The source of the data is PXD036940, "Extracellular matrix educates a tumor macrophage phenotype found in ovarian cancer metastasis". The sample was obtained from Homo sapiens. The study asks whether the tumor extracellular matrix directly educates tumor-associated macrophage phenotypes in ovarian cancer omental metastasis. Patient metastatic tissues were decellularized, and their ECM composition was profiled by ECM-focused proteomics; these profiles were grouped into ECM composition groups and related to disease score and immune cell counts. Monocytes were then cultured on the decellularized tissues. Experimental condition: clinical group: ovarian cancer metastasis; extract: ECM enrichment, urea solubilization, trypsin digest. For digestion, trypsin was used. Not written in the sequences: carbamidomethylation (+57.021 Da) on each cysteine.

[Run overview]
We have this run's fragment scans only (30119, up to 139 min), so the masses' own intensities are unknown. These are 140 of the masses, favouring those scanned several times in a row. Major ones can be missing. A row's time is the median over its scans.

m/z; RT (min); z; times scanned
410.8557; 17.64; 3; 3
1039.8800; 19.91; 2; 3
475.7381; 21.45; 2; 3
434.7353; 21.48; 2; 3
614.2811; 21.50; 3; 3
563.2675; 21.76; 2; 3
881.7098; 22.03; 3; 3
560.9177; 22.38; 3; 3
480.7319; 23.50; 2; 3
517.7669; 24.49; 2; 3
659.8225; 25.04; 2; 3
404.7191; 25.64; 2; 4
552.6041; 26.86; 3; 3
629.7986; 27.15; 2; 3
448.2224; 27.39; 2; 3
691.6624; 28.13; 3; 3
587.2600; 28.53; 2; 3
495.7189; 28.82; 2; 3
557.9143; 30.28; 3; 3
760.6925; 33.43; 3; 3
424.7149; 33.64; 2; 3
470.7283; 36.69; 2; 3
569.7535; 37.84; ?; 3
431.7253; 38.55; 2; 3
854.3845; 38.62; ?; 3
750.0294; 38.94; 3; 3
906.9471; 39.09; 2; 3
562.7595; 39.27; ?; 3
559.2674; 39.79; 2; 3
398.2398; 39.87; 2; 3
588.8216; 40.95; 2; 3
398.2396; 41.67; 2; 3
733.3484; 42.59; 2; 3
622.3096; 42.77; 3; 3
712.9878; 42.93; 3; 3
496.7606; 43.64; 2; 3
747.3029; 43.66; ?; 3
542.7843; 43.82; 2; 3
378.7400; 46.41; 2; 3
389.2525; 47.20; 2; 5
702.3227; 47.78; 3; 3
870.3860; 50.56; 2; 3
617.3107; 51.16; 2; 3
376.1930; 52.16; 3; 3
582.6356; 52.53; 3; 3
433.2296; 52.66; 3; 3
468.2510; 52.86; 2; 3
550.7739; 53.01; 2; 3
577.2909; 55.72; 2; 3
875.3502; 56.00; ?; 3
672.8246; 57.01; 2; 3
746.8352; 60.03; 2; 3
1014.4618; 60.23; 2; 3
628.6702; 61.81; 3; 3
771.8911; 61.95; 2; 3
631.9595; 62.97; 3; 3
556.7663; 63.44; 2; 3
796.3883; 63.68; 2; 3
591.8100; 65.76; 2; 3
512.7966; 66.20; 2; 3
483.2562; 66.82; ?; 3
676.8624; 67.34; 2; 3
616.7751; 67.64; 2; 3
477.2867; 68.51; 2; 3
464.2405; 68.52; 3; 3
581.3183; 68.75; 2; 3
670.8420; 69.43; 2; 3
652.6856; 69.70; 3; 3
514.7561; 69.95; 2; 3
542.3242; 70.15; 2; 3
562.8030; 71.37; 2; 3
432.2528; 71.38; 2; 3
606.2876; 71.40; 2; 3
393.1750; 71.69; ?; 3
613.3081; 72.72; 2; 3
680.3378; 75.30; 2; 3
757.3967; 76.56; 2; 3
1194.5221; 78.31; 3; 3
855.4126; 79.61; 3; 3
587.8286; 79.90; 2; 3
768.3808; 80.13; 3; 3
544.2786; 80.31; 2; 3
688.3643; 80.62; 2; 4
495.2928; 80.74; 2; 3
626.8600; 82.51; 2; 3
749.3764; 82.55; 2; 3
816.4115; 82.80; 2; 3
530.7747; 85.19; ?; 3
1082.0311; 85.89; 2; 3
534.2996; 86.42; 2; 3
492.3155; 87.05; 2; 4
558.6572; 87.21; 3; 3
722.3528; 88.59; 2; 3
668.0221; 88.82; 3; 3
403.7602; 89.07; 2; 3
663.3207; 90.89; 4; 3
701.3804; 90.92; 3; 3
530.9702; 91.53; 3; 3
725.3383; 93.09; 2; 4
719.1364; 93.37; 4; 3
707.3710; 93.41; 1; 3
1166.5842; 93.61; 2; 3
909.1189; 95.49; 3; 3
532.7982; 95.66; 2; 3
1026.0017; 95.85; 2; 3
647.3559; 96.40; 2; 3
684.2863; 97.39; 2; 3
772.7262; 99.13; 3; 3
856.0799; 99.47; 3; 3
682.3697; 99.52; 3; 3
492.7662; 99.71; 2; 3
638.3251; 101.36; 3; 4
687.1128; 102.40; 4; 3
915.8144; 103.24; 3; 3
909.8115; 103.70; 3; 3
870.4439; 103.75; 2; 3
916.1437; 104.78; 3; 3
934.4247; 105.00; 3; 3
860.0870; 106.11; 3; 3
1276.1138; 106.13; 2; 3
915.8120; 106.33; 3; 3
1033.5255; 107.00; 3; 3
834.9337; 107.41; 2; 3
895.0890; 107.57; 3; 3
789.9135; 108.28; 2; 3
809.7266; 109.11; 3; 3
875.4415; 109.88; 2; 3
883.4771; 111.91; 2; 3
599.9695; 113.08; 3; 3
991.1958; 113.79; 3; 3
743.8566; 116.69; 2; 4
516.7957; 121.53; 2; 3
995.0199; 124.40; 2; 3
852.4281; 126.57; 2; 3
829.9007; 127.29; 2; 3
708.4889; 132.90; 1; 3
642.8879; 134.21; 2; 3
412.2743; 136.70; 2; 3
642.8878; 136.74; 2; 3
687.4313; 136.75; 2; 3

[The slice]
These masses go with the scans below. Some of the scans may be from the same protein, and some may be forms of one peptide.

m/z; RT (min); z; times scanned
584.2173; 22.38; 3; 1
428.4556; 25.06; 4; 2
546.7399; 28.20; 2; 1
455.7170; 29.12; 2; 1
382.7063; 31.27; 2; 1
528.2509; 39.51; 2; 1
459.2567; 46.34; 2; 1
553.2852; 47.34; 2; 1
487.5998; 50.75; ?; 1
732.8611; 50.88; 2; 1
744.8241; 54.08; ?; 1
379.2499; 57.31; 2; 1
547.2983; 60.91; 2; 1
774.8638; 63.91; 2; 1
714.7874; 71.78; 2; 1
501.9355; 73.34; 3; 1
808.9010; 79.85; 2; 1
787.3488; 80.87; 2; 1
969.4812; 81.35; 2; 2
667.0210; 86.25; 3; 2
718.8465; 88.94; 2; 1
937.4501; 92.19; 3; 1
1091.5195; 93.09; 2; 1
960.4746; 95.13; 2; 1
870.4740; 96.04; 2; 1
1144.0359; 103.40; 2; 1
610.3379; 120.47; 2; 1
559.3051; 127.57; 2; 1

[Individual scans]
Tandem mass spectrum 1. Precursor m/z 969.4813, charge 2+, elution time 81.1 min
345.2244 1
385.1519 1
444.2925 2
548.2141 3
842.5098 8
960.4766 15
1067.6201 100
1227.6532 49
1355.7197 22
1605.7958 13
Candidate: QGFSYQCPQGQ[Deamidated]VIVAVR (confidence 85%); else another sequence or form (confidence 15%)
From: Dermatopontin (DPT, Q07507)
Assigned peaks: y10 (1067.6201), y11 (1227.6532), y12 (1355.7197), p-H2O^2 (960.4766), y14 (1605.7958), y8 (842.5098), y4 (444.2925), y3 (345.2244)

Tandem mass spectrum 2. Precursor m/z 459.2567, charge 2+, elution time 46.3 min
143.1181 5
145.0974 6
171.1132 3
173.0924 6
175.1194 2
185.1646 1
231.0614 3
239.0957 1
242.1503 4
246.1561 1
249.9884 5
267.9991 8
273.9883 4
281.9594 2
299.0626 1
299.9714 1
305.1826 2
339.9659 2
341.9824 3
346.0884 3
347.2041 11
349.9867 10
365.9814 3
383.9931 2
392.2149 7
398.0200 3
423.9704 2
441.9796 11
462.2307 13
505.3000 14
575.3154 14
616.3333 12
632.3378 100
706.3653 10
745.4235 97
Candidate: TALGIDTAR (confidence 99%)
From: Integrin alpha-1 (ITGA1, P56199)
Assigned peaks: y6 (632.3378), y7 (745.4235), y5 (575.3154), y4 (462.2307), y3 (347.2041), a2 (145.0974), b2 (173.0924), internal LG-CO (143.1181), internal ALG (242.1503), internal LG (171.1132), y1 (175.1194), y2 (246.1561)

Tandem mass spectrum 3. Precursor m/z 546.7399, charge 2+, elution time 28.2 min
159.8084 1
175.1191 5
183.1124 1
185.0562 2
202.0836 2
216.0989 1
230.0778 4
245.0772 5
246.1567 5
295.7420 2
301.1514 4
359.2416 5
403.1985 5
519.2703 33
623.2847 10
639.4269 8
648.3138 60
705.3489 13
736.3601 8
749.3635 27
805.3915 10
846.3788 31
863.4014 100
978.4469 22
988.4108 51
Candidate: NDNTECLAR (confidence 99%)
From: Lactotransferrin (LTF, P02788)
Assigned peaks: y7 (863.4014), y5 (648.3138), y4 (519.2703), y7-NH3 (846.3788), y6 (749.3635), y2 (246.1567), y1 (175.1191), y3 (359.2416), b2 (230.0778), a2 (202.0836), internal NT (216.0989)

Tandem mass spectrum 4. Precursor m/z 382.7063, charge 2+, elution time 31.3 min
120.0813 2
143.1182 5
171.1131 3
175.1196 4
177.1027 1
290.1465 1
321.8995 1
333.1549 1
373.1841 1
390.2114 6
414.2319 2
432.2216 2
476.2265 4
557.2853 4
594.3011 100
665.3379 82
Candidate: VAGFQSR (confidence 98%)
From: Dermatopontin (DPT, Q07507)
Assigned peaks: y5 (594.3011), y6 (665.3379), y3 (390.2114), a2 (143.1182), y1 (175.1196), b2 (171.1131), imm(F) (120.0813), internal GFQ (333.1549), y3-NH3 (373.1841)

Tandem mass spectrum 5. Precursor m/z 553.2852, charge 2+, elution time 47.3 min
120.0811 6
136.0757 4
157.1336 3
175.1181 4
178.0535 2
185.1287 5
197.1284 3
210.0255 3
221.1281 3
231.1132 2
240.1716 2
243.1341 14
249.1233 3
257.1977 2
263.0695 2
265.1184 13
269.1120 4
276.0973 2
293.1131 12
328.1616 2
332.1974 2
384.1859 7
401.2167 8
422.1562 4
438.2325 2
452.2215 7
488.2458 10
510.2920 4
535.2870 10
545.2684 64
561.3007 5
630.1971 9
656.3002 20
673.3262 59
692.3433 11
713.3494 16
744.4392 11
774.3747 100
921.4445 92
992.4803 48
Candidate: LAFTQGSPER (confidence 99%)
From: Delta-1-pyrroline-5-carboxylate dehydrogenase, mitochondrial (ALDH4A1, P30038)
Assigned peaks: y7 (774.3747), y8 (921.4445), y5 (545.2684), y6 (673.3262), y9 (992.4803), y6-NH3 (656.3002), y4 (488.2458), y3 (401.2167), y3-NH3 (384.1859), y8-H2O^2 (452.2215), imm(F) (120.0811), b2 (185.1287), b5 (561.3007), y1 (175.1181), a2 (157.1336), internal FT (249.1233), internal FT-CO (221.1281), y6-H2O^2 (328.1616), b3 (332.1974), internal FT-H2O (231.1132)

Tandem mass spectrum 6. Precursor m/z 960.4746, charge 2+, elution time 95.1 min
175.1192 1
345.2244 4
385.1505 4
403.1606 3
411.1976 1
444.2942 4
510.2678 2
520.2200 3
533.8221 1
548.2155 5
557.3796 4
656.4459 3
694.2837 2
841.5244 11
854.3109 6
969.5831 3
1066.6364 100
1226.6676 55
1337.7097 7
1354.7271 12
Candidate: [Gln->pyro-Glu]-QGFSYQCPQGQVIVAVR (confidence 99%)
From: Dermatopontin (DPT, Q07507)
Assigned peaks: y10 (1066.6364), y11 (1226.6676), y12 (1354.7271), y8 (841.5244), y12-NH3 (1337.7097), b7 (854.3109), b5-H2O (548.2155), y3 (345.2244), b4-H2O (385.1505), y4 (444.2942), y5 (557.3796), b4 (403.1606), y6 (656.4459), y9 (969.5831), b6 (694.2837), internal PQGQV (510.2678), y1 (175.1192), internal PQGQ (411.1976), y10^2 (533.8221)

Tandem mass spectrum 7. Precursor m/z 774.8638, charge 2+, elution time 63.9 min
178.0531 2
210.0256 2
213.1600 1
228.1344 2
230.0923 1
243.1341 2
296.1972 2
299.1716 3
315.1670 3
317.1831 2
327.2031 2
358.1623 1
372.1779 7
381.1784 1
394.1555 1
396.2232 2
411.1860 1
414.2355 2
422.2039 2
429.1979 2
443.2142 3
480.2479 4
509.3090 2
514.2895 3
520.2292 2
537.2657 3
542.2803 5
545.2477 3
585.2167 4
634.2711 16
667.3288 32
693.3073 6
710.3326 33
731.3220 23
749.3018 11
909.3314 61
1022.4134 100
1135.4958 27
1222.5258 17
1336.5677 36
Candidate: VLNSLLCDNGQCR (confidence 99%)
From: Fibrillin-1 (FBN1, P35555)
Assigned peaks: y8 (1022.4134), y7 (909.3314), y11 (1336.5677), y9 (1135.4958), y10 (1222.5258), y5 (634.2711), y6 (749.3018), internal LNS (315.1670), b4 (414.2355), b3 (327.2031), y4 (520.2292), b5-H2O (509.3090), internal LN (228.1344), b4-H2O (396.2232), b2 (213.1600)

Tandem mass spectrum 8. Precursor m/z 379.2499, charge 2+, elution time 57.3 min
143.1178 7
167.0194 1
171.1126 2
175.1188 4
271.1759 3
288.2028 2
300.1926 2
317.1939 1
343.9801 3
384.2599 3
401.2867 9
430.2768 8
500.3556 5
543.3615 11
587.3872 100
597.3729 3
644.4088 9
Candidate: LGSLVLR (confidence 65%); else GIVSLLR (confidence 25%)
From: Mitochondrial disaggregase (CLPB, Q9H078), if the peptide is right
Assigned peaks (first sequence): y5 (587.3872), y6 (644.4088), a2 (143.1178), y4 (500.3556), y1 (175.1188), y2-NH3 (271.1759), internal SLV (300.1926), b2 (171.1126), y2 (288.2028)

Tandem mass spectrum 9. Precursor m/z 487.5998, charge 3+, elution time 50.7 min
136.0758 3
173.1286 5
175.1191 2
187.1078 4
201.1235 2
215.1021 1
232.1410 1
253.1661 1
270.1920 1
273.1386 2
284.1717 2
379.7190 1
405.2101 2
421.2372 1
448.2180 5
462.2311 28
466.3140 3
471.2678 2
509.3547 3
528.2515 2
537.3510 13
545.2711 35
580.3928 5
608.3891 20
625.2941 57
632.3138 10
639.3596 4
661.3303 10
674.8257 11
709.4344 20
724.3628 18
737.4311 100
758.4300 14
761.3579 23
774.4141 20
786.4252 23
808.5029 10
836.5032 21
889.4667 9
Candidate: LRPVAAEVYGTER (confidence 99%)
From: Lactotransferrin (LTF, P02788)
Assigned peaks: b7 (737.4311), y5 (625.2941), y4 (462.2311), b8 (836.5032), a7 (709.4344), b6 (608.3891), y6 (724.3628), b5 (537.3510), a8 (808.5029), a6 (580.3928), a5 (509.3547), imm(Y) (136.0758), b4 (466.3140), y1 (175.1191), y3 (405.2101), b2-NH3 (253.1661), b2 (270.1920)

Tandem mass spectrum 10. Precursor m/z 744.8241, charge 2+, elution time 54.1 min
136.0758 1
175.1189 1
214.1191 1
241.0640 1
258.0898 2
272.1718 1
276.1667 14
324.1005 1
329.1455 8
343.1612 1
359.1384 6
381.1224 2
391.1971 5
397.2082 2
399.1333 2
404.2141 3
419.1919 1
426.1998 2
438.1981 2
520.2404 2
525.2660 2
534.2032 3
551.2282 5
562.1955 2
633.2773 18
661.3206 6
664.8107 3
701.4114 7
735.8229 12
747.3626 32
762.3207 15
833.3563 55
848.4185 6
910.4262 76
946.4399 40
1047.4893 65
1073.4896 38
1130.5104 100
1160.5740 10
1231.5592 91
Candidate: CPTGYYLNEDTR (confidence 99%)
From: Fibrillin-1 (FBN1, P35555)
Assigned peaks: y9 (1130.5104), y10 (1231.5592), y7 (910.4262), y8 (1073.4896), y6 (747.3626), y2 (276.1667), p-H2O^2 (735.8229), b3 (359.1384), y3 (391.1971), y11^2 (664.8107), y4 (520.2404), b2 (258.0898), imm(Y) (136.0758), y1 (175.1189), internal PTGY (419.1919)

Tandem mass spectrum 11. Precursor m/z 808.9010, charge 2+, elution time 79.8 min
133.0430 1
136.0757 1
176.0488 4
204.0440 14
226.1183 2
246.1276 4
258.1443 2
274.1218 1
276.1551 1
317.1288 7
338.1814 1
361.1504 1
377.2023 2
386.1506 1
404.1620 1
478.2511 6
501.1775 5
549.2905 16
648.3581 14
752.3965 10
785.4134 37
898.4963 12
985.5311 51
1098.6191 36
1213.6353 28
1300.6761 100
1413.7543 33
Candidate: [Carbamyl]-CISDLSLHVATTEK (confidence 90%)
From: Integrin alpha-1 (ITGA1, P56199)
Assigned peaks: y12 (1300.6761), y9 (985.5311), y7 (785.4134), y10 (1098.6191), y13 (1413.7543), y11 (1213.6353), y5 (549.2905), b1 (204.0440), y6 (648.3581), y8 (898.4963), b2 (317.1288), y4 (478.2511), b4-H2O (501.1775), a1 (176.0488), y3 (377.2023), y2-H2O (258.1443), internal SLH (338.1814), imm(C(cam)) (133.0430), b3 (404.1620), y2 (276.1551), b3-H2O (386.1506)

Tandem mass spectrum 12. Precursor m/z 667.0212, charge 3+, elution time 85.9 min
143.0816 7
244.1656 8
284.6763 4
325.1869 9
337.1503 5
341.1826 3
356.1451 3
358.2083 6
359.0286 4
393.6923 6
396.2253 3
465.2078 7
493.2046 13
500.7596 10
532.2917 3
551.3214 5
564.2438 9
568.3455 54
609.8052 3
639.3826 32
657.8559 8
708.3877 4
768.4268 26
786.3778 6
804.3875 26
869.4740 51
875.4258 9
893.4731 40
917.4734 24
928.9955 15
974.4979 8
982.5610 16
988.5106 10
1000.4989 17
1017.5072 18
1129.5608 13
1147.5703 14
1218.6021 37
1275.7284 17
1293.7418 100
Candidate: [Carbamyl]-VAPEEHPTLLTEAPLNPK (confidence 85%); else another sequence or form (confidence 15%)
From: Actin, aortic smooth muscle (ACTA2, P62736) (or a close relative)
Assigned peaks: y12 (1293.7418), y5 (568.3455), y8 (869.4740), y16^2 (893.4731), y6 (639.3826), y7 (768.4268), b9 (1017.5072), y12-H2O (1275.7284), y9 (982.5610), y17^2 (928.9955), internal PEEH (493.2046), internal PLN (325.1869), y2 (244.1656), internal EHPT (465.2078), b1 (143.0816), y3 (358.2083), y5-NH3 (551.3214), y5^2 (284.6763), y3-NH3 (341.1826), internal PEE (356.1451), internal APLN (396.2253)

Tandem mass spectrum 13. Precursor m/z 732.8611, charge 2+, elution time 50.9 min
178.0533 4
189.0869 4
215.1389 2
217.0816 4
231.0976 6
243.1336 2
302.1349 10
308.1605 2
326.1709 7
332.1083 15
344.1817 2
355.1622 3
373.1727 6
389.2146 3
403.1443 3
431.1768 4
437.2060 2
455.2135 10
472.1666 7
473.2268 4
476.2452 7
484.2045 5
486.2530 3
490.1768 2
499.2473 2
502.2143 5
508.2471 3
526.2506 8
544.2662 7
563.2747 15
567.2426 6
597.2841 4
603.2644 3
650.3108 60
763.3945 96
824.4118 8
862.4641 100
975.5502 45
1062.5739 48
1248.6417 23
Candidate: SEN[Deamidated]ASLVLSSSNQK (confidence 99%)
From: Integrin alpha-1 (ITGA1, P56199)
Assigned peaks: y8 (862.4641), y7 (763.3945), y6 (650.3108), y10 (1062.5739), y9 (975.5502), y12 (1248.6417), b3 (332.1083), y5 (563.2747), y4 (476.2452), b5-H2O (472.1666), b2 (217.0816), a2 (189.0869), b6 (603.2644), y3 (389.2146), b4 (403.1443), b5 (490.1768)

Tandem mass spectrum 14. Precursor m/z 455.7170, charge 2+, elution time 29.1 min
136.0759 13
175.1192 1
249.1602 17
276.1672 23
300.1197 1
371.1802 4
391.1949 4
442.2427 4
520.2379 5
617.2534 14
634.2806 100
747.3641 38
Compared with scan 10, the neutral mass is about 578.21 Da lighter. Shared peaks include that scan's y1, y2 and y6.
Candidate: YLNEDTR (confidence 99%)
From: Fibrillin-1 (FBN1, P35555)
Assigned peaks: y5 (634.2806), y6 (747.3641), y2 (276.1672), a2 (249.1602), b5-H2O (617.2534), imm(Y) (136.0759), b4 (520.2379), b3 (391.1949), y1 (175.1192)

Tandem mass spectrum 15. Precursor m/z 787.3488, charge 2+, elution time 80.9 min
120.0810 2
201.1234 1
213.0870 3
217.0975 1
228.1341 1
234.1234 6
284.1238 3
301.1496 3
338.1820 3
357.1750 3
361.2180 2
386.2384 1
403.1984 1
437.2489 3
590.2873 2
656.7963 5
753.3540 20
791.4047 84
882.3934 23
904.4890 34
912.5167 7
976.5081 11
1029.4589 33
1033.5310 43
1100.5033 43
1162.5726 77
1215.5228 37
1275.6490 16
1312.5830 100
Candidate: NFPDAFEYNN[Deamidated]VSR (confidence 60%); else NFPDAFEYN[Deamidated]NVSR (confidence 35%)
From: Carboxypeptidase M (CPM, P14384)
Assigned peaks (first sequence): y11 (1312.5830), y9 (1100.5033), y10 (1215.5228), y8 (1029.4589), y7 (882.3934), y6 (753.3540), a2 (234.1234), y11^2 (656.7963), internal PDA (284.1238), internal PD (213.0870), y5 (590.2873), y3 (361.2180), imm(F) (120.0810)

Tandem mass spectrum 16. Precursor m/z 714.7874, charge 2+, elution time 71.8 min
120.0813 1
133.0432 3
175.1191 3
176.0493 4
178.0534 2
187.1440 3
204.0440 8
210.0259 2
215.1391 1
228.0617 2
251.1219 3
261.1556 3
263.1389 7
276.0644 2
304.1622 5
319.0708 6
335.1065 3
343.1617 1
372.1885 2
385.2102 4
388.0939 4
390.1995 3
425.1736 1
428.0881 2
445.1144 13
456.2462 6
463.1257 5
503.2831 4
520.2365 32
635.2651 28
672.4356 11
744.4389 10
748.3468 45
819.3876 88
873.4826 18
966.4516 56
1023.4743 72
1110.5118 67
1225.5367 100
Candidate: [Carbamyl]-CDSGFALDSEER (confidence 90%)
From: Fibrillin-1 (FBN1, P35555)
Assigned peaks: y11 (1225.5367), y7 (819.3876), y9 (1023.4743), y10 (1110.5118), y8 (966.4516), y6 (748.3468), y4 (520.2365), y5 (635.2651), b4-H2O (445.1144), b1 (204.0440), b2 (319.0708), y2 (304.1622), b4 (463.1257), a1 (176.0493), b3-H2O (388.0939), imm(C(cam)) (133.0432), y1 (175.1191), imm(F) (120.0813)

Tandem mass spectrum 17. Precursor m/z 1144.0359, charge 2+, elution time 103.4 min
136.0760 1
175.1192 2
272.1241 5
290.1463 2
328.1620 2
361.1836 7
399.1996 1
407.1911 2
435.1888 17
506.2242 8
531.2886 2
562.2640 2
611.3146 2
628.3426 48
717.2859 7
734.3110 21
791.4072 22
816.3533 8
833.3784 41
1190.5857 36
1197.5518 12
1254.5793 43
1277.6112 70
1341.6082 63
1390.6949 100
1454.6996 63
Candidate: [Carbamyl]-DLYANNVLSGGTTM[Oxidation]YPGIADR (confidence 55%); else another sequence or form (confidence 45%)
From: Actin, aortic smooth muscle (ACTA2, P62736) (or a close relative), if the peptide is right
Assigned peaks: y14-CH4SO (1390.6949), y13-CH4SO (1277.6112), y13 (1341.6082), y14 (1454.6996), y6 (628.3426), y12 (1254.5793), b7 (833.3784), y12-CH4SO (1190.5857), y7 (791.4072), b6 (734.3110), b3 (435.1888), y11 (1197.5518), b7-NH3 (816.3533), b4 (506.2242), b6-NH3 (717.2859), y3 (361.1836), b2 (272.1241), internal NNV (328.1620), y5 (531.2886), y6-NH3 (611.3146), y10-NH3^2 (562.2640), y1 (175.1192), a3 (407.1911), y2 (290.1463), internal ANNV (399.1996), imm(Y) (136.0760)

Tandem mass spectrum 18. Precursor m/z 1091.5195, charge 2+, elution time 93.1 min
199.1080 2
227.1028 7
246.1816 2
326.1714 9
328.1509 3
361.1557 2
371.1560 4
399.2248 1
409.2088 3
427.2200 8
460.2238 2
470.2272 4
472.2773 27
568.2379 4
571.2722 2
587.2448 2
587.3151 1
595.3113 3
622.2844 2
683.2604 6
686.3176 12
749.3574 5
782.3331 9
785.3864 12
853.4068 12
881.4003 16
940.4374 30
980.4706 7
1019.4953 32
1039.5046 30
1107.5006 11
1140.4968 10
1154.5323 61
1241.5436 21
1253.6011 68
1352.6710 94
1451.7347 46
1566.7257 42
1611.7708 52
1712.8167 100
Candidate: [Carbamyl]-TPEVTCVVVDVSHEDPEVK (confidence 75%); else another sequence or form (confidence 25%)
From: Immunoglobulin gamma-1 heavy chain (P0DOX5) (or a close relative), if the peptide is right
Assigned peaks: y15 (1712.8167), y12 (1352.6710), y11 (1253.6011), y10 (1154.5323), y14 (1611.7708), y13 (1451.7347), y18^2 (1019.4953), y9 (1039.5046), y8 (940.4374), y4 (472.2773), y7 (853.4068), internal PEVTCV (686.3176), internal PEV (326.1714), internal PEVT (427.2200), internal PE (227.1028), b4 (470.2272), b3 (371.1560), internal VTCV (460.2238), y2 (246.1816), b5 (571.2722), internal PE-CO (199.1080), internal VTC (361.1557)

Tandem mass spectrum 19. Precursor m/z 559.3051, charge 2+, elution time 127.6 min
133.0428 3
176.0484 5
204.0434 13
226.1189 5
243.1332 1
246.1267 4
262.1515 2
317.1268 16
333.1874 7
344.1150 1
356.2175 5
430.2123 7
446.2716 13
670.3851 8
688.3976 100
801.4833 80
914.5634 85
Candidate: [Carbamyl]-CLIEILASR (confidence 90%)
From: Annexin A6 (ANXA6, P08133) (or a close relative)
Assigned peaks: y6 (688.3976), y8 (914.5634), y7 (801.4833), b2 (317.1268), b1 (204.0434), y4 (446.2716), y6-H2O (670.3851), b3 (430.2123), y3 (333.1874), internal LIE (356.2175), a1 (176.0484), imm(C(cam)) (133.0428), y2 (262.1515), internal IE (243.1332)

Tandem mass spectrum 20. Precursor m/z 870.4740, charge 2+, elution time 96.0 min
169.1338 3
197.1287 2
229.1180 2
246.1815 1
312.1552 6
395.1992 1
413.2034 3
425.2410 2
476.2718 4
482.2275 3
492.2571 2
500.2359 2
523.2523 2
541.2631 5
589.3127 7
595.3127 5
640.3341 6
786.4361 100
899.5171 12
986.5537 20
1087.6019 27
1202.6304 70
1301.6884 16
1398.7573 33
Candidate: LDLPVN[Deamidated]TSIPNVTEVK (confidence 99%)
From: Integrin alpha-1 (ITGA1, P56199)
Assigned peaks: y7 (786.4361), y11 (1202.6304), y13 (1398.7573), y10 (1087.6019), y9 (986.5537), y12 (1301.6884), y8 (899.5171), internal PVN[Deamidated] (312.1552), internal PNVTEV (640.3341), internal PNVTE (541.2631), y4 (476.2718), internal PVN[Deamidated]T (413.2034), internal PV-CO (169.1338), internal PVN[Deamidated]TS (500.2359), b2 (229.1180), internal PV (197.1287), internal DLPV (425.2410), y2 (246.1815)

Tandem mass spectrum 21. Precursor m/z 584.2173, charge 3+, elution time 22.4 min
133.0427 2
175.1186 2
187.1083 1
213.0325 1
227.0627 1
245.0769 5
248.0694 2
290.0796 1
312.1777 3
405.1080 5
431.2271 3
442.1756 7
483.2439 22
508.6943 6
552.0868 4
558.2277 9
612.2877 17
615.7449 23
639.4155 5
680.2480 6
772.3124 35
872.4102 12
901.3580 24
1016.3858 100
Candidate: GSSCEDVDECEGNHR (confidence 99%)
From: Fibrillin-1 (FBN1, P35555)
Assigned peaks: y8 (1016.3858), y6 (772.3124), y7 (901.3580), y10^2 (615.7449), y4 (483.2439), y5 (612.2877), y9^2 (558.2277), y7-H2O^2 (442.1756), y8^2 (508.6943), internal CED (405.1080), internal ED (245.0769), y2 (312.1777), internal SC (248.0694), imm(C(cam)) (133.0427), y1 (175.1186), internal CE (290.0796)

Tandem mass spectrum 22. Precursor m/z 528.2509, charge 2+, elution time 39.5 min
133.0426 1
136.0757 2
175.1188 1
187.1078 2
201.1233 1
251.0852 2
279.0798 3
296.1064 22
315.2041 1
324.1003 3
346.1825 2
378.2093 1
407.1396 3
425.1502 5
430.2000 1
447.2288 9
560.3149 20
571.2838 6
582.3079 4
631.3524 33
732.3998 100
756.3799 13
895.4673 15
Candidate: CYTALTNGR (confidence 99%)
From: Fibrillin-1 (FBN1, P35555)
Assigned peaks: y7 (732.3998), y6 (631.3524), a2 (296.1064), y5 (560.3149), y8 (895.4673), y4 (447.2288), b3 (425.1502), b3-H2O (407.1396), b2 (324.1003), y3 (346.1825), imm(Y) (136.0757), y1 (175.1188), y4-NH3 (430.2000), a1 (133.0426)

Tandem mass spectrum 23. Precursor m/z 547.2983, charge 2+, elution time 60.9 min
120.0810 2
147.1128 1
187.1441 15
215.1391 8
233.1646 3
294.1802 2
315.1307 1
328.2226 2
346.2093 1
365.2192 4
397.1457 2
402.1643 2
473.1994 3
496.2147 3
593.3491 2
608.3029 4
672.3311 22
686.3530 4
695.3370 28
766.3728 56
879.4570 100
Candidate: TLLASNEAFK (confidence 99%)
From: B-cell receptor-associated protein 31 (BCAP31, P51572)
Assigned peaks: y8 (879.4570), y7 (766.3728), y6 (695.3370), a2 (187.1441), b2 (215.1391), y5 (608.3029), y3 (365.2192), imm(F) (120.0810), internal ASNE (402.1643), y2 (294.1802), b3 (328.2226), internal NEA (315.1307), y1 (147.1128)

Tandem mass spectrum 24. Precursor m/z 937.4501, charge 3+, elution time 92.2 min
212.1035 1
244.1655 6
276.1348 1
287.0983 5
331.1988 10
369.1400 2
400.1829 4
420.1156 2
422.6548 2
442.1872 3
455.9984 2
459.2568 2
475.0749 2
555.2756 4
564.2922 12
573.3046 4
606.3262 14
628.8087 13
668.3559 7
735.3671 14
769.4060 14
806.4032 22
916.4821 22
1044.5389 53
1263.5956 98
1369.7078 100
Candidate: LPTQN[Deamidated]ITFQTESSVAEQEAEFQSPK (confidence 60%); else LPTQ[Deamidated]NITFQTESSVAEQEAEFQSPK (confidence 35%)
From: Inter-alpha-trypsin inhibitor heavy chain H4 (ITIH4, Q14624)
Assigned peaks (first sequence): y11 (1263.5956), b9 (1044.5389), b8 (916.4821), y7 (806.4032), y6 (735.3671), y5 (606.3262), b7 (769.4060), y3 (331.1988), b6 (668.3559), y2 (244.1655), b5 (555.2756), y4 (459.2568), internal FQ (276.1348)

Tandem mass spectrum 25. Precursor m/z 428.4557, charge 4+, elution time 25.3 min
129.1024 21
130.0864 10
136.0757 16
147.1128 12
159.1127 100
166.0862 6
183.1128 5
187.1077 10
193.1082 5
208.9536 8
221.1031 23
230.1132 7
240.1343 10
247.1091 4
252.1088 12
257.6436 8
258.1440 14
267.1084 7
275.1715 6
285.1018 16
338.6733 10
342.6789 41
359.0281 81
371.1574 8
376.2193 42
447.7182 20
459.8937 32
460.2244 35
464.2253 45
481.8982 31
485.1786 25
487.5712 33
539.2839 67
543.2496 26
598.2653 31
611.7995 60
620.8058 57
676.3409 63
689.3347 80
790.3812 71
Candidate: SVM[Oxidation]HEALHNHYTQK (confidence 98%)
From: Immunoglobulin gamma-1 heavy chain (P0DOX5) (or a close relative)
Assigned peaks: a2 (159.1127), y11^2 (689.3347), y6 (790.3812), y4 (539.2839), y5 (676.3409), y10-H2O^2 (611.7995), y10^2 (620.8058), y7^2 (464.2253), y3 (376.2193), y11^3 13C (460.2244), y11^3 (459.8937), internal M[Oxidation]HEA (485.1786), y1-H2O (129.1024), imm(Y) (136.0757), internal M[Oxidation]H (285.1018), y2-NH3 (258.1440), internal HN (252.1088), y1 (147.1128), y1-NH3 (130.0864), b2 (187.1077), y5^2 (338.6733), internal TQ (230.1132), internal HE (267.1084), y2 (275.1715), internal VM[Oxidation] (247.1091)

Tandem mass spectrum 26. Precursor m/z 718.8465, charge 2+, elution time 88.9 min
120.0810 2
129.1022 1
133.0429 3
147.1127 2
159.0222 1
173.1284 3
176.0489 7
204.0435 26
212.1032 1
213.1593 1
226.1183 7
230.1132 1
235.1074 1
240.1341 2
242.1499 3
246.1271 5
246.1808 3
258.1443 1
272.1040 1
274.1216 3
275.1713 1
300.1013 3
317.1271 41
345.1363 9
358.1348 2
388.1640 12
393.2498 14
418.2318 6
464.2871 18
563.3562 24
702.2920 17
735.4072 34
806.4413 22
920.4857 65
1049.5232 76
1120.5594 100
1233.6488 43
Candidate: [Carbamyl]-CLAENAGDVAFVK (confidence 90%)
From: Lactotransferrin (LTF, P02788)
Assigned peaks: y11 (1120.5594), y10 (1049.5232), y9 (920.4857), y12 (1233.6488), b2 (317.1271), y7 (735.4072), b1 (204.0435), y5 (563.3562), y8 (806.4413), y4 (464.2871), b6 (702.2920), y3 (393.2498), b3 (388.1640), a1 (176.0489), imm(C(cam)) (133.0429), y2 (246.1808), y1 (147.1127), imm(F) (120.0810), internal NAGD (358.1348), y1-H2O (129.1022)

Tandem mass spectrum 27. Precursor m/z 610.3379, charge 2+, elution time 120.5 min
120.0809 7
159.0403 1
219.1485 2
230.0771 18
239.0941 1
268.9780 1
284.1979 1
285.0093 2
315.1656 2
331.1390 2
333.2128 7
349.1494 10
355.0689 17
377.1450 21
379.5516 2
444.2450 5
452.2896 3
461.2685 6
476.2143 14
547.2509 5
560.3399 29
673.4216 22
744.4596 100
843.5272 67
Candidate: [Carbamyl]-DAFVAIVQSVK (confidence 90%)
From: Annexin A6 (ANXA6, P08133)
Assigned peaks: y7 (744.4596), y8 (843.5272), y5 (560.3399), y6 (673.4216), b3 (377.1450), b2 (230.0771), b4 (476.2143), a3 (349.1494), y3 (333.2128), imm(F) (120.0809), y4 (461.2685), b5 (547.2509), y4-NH3 (444.2450), internal VQS (315.1656), internal VAI (284.1979), b1 (159.0403)

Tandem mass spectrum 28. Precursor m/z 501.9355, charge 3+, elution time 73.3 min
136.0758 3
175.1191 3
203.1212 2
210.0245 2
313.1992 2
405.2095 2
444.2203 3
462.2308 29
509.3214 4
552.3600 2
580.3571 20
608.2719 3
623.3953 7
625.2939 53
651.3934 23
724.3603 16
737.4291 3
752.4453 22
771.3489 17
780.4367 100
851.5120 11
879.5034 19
Relative to scan 9, this peptide measures about 43.01 Da heavier. Shared peaks include scan 9's y1, y3, y4, y5 and y6. Shifted by that mass: scan 9's b2 to 313.1992, b4 to 509.3214, b5 to 580.3571, b6 to 651.3934, b7 to 780.4367.
Candidate: [Carbamyl]-LRPVAAEVYGTER (confidence 80%); else another sequence or form (confidence 20%)
From: Lactotransferrin (LTF, P02788), if the peptide is right
Assigned peaks: b7 (780.4367), y5 (625.2939), y4 (462.2308), b6 (651.3934), a7 (752.4453), b5 (580.3571), b8 (879.5034), y6 (724.3603), a8 (851.5120), a6 (623.3953), b4 (509.3214), imm(Y) (136.0758), y4-H2O (444.2203), y1 (175.1191), y5-NH3 (608.2719), y3 (405.2095), a5 (552.3600), b2 (313.1992)

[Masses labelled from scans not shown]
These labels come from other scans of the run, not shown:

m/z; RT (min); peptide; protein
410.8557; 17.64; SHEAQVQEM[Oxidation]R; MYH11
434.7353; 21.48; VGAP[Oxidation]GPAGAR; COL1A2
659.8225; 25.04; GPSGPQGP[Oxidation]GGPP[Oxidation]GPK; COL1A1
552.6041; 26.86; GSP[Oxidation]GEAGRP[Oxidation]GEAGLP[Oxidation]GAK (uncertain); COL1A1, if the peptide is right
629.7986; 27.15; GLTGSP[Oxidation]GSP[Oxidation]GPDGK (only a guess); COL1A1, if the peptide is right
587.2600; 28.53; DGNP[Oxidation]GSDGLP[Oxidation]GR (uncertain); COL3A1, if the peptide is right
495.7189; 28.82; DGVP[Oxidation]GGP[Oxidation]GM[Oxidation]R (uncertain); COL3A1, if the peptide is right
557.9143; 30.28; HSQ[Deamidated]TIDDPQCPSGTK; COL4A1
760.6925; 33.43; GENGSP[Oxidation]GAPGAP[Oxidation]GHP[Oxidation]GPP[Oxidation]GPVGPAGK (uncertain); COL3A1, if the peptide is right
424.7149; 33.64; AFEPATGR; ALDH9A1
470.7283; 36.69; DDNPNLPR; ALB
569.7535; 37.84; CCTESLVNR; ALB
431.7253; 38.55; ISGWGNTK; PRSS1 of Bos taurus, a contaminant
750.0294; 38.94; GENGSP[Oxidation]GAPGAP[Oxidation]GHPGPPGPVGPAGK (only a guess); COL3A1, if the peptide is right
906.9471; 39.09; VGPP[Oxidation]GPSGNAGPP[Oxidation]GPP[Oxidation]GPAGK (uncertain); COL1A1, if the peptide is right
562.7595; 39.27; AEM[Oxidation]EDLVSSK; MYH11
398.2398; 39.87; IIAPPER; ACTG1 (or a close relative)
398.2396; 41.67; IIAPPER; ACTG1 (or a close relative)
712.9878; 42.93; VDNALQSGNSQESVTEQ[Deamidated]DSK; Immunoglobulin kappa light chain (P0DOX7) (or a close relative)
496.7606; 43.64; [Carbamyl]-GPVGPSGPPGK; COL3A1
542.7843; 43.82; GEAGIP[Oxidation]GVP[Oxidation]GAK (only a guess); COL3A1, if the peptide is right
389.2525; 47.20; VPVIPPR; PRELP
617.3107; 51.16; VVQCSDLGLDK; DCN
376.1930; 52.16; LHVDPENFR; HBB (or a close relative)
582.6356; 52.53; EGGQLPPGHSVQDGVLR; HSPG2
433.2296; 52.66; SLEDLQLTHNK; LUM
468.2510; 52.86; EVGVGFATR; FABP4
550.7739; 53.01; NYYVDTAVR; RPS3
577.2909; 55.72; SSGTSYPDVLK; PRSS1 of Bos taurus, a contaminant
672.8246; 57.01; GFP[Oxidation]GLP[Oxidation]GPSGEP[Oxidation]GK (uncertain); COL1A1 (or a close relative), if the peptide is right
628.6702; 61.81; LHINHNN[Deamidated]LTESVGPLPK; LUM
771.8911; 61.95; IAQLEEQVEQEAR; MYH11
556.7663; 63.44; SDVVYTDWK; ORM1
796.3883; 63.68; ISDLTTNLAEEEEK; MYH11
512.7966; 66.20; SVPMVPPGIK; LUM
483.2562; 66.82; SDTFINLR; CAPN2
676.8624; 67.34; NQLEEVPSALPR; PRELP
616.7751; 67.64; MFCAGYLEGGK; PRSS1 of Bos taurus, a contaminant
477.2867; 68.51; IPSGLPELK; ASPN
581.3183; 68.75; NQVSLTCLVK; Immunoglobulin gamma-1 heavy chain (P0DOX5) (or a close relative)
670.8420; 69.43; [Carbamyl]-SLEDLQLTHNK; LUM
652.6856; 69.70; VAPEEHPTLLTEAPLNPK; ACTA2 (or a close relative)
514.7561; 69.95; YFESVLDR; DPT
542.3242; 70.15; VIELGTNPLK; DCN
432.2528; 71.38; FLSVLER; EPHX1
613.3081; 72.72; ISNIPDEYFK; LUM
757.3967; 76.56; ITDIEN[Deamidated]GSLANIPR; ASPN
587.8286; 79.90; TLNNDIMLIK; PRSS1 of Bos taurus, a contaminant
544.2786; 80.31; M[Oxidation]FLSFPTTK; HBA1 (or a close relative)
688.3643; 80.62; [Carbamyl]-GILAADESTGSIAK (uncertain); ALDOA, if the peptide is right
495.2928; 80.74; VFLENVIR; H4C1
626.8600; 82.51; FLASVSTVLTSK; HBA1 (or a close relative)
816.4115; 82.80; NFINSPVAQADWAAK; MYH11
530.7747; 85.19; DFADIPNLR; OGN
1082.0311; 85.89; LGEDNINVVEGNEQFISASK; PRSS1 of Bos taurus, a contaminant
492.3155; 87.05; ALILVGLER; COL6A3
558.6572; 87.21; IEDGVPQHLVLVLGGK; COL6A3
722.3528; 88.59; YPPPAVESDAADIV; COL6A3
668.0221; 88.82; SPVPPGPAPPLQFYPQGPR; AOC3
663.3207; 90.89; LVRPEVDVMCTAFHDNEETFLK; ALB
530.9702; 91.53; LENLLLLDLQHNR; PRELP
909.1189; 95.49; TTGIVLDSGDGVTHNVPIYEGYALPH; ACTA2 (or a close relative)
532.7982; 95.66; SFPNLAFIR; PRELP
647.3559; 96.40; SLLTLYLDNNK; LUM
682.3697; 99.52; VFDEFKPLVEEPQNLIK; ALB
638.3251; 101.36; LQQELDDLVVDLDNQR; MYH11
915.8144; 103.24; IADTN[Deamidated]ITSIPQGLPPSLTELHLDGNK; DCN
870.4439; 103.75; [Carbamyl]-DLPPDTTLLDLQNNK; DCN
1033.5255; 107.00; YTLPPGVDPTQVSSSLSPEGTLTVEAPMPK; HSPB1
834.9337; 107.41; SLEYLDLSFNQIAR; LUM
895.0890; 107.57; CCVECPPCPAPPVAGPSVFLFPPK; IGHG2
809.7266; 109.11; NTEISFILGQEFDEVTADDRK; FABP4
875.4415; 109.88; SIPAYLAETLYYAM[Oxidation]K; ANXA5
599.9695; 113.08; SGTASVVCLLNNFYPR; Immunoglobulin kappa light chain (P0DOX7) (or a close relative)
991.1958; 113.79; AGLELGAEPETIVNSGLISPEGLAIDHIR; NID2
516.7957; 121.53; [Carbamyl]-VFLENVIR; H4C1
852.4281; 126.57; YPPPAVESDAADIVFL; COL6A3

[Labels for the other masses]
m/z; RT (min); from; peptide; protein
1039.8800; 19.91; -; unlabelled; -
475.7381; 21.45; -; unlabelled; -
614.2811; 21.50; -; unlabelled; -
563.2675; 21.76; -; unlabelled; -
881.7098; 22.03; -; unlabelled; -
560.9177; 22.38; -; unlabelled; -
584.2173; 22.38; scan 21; GSSCEDVDECEGNHR; FBN1
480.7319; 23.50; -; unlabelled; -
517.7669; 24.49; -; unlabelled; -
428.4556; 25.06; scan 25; SVM[Oxidation]HEALHNHYTQK; Immunoglobulin gamma-1 heavy chain (P0DOX5) (or a close relative)
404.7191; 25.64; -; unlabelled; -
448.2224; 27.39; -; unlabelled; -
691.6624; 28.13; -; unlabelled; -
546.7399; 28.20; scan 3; NDNTECLAR; LTF
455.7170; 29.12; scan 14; YLNEDTR; FBN1
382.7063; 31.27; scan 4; VAGFQSR; DPT
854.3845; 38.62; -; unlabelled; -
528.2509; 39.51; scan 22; CYTALTNGR; FBN1
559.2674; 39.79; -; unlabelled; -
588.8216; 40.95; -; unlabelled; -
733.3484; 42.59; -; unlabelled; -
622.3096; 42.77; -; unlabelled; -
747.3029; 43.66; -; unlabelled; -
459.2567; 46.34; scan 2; TALGIDTAR; ITGA1
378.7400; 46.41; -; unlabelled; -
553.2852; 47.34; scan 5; LAFTQGSPER; ALDH4A1
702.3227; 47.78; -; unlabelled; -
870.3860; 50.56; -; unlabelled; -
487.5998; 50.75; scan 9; LRPVAAEVYGTER; LTF
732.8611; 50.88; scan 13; SEN[Deamidated]ASLVLSSSNQK; ITGA1
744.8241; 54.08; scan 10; CPTGYYLNEDTR; FBN1
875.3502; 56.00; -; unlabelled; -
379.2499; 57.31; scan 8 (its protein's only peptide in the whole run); LGSLVLR (uncertain); CLPB, if the peptide is right (rests on one peptide)
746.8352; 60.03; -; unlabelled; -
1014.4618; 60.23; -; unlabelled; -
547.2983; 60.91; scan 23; TLLASNEAFK; BCAP31
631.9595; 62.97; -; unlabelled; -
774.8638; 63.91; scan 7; VLNSLLCDNGQCR; FBN1
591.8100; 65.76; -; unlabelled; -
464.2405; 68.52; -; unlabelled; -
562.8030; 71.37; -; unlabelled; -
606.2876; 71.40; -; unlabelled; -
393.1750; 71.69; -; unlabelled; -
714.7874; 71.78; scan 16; [Carbamyl]-CDSGFALDSEER; FBN1
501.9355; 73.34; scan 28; [Carbamyl]-LRPVAAEVYGTER (uncertain); LTF, if the peptide is right
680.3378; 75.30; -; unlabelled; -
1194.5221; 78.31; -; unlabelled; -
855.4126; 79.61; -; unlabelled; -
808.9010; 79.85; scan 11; [Carbamyl]-CISDLSLHVATTEK; ITGA1
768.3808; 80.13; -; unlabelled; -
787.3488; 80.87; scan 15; NFPDAFEYNN[Deamidated]VSR (site uncertain); CPM
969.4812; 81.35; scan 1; QGFSYQCPQGQ[Deamidated]VIVAVR; DPT
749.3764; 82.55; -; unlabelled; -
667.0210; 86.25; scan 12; [Carbamyl]-VAPEEHPTLLTEAPLNPK; ACTA2 (or a close relative)
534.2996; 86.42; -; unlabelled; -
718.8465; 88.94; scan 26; [Carbamyl]-CLAENAGDVAFVK; LTF
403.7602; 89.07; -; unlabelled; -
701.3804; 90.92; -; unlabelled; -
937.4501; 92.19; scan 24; LPTQN[Deamidated]ITFQTESSVAEQEAEFQSPK (site uncertain); ITIH4
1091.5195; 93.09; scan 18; [Carbamyl]-TPEVTCVVVDVSHEDPEVK (uncertain); Immunoglobulin gamma-1 heavy chain (P0DOX5) (or a close relative), if the peptide is right
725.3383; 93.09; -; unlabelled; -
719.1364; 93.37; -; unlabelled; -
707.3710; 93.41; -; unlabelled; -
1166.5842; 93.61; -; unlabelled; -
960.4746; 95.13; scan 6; [Gln->pyro-Glu]-QGFSYQCPQGQVIVAVR; DPT
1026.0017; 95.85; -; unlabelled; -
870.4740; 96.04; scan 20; LDLPVN[Deamidated]TSIPNVTEVK; ITGA1
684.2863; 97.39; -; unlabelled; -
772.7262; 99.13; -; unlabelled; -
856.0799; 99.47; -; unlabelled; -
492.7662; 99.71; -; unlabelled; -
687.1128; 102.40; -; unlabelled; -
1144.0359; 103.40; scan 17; [Carbamyl]-DLYANNVLSGGTTM[Oxidation]YPGIADR (uncertain); ACTA2 (or a close relative), if the peptide is right
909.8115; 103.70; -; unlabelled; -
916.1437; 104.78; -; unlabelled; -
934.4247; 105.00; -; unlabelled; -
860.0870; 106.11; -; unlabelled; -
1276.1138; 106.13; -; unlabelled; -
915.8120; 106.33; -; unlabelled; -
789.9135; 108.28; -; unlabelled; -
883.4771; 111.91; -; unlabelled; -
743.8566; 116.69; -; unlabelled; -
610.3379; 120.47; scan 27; [Carbamyl]-DAFVAIVQSVK; ANXA6
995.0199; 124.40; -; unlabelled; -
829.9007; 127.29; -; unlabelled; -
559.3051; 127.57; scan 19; [Carbamyl]-CLIEILASR; ANXA6 (or a close relative)
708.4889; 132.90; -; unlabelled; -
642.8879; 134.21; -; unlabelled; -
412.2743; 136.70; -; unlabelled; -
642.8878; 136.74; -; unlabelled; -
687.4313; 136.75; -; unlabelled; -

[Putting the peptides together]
- Scans 1, 4 and 6: 2 peptides of Dermatopontin (DPT, Q07507). These scans cover residues 44-60 and 112-118 of its 201 residues.
- Scans 2, 11, 13 and 20: 4 peptides of Integrin alpha-1 (ITGA1, P56199). These scans cover residues 95-110, 250-258, 814-827 and 1111-1124 of its 1179 residues.
- Scans 3, 9 and 26: 3 peptides of Lactotransferrin (LTF, P02788). These scans cover residues 93-105, 553-565 and 663-671 of its 710 residues. Scan 28 may belong here too.
- Scans 7, 10, 14, 16, 21 and 22: 6 peptides of Fibrillin-1 (FBN1, P35555). These scans cover residues 336-344, 770-782, 1055-1066, 1633-1644 and 2562-2576 of its 2871 residues.
- Scans 19 and 27: 2 peptides of Annexin A6 (ANXA6, P08133). These scans cover residues 114-122 and 588-598 of its 673 residues. 1 of the peptides could also come from a close relative.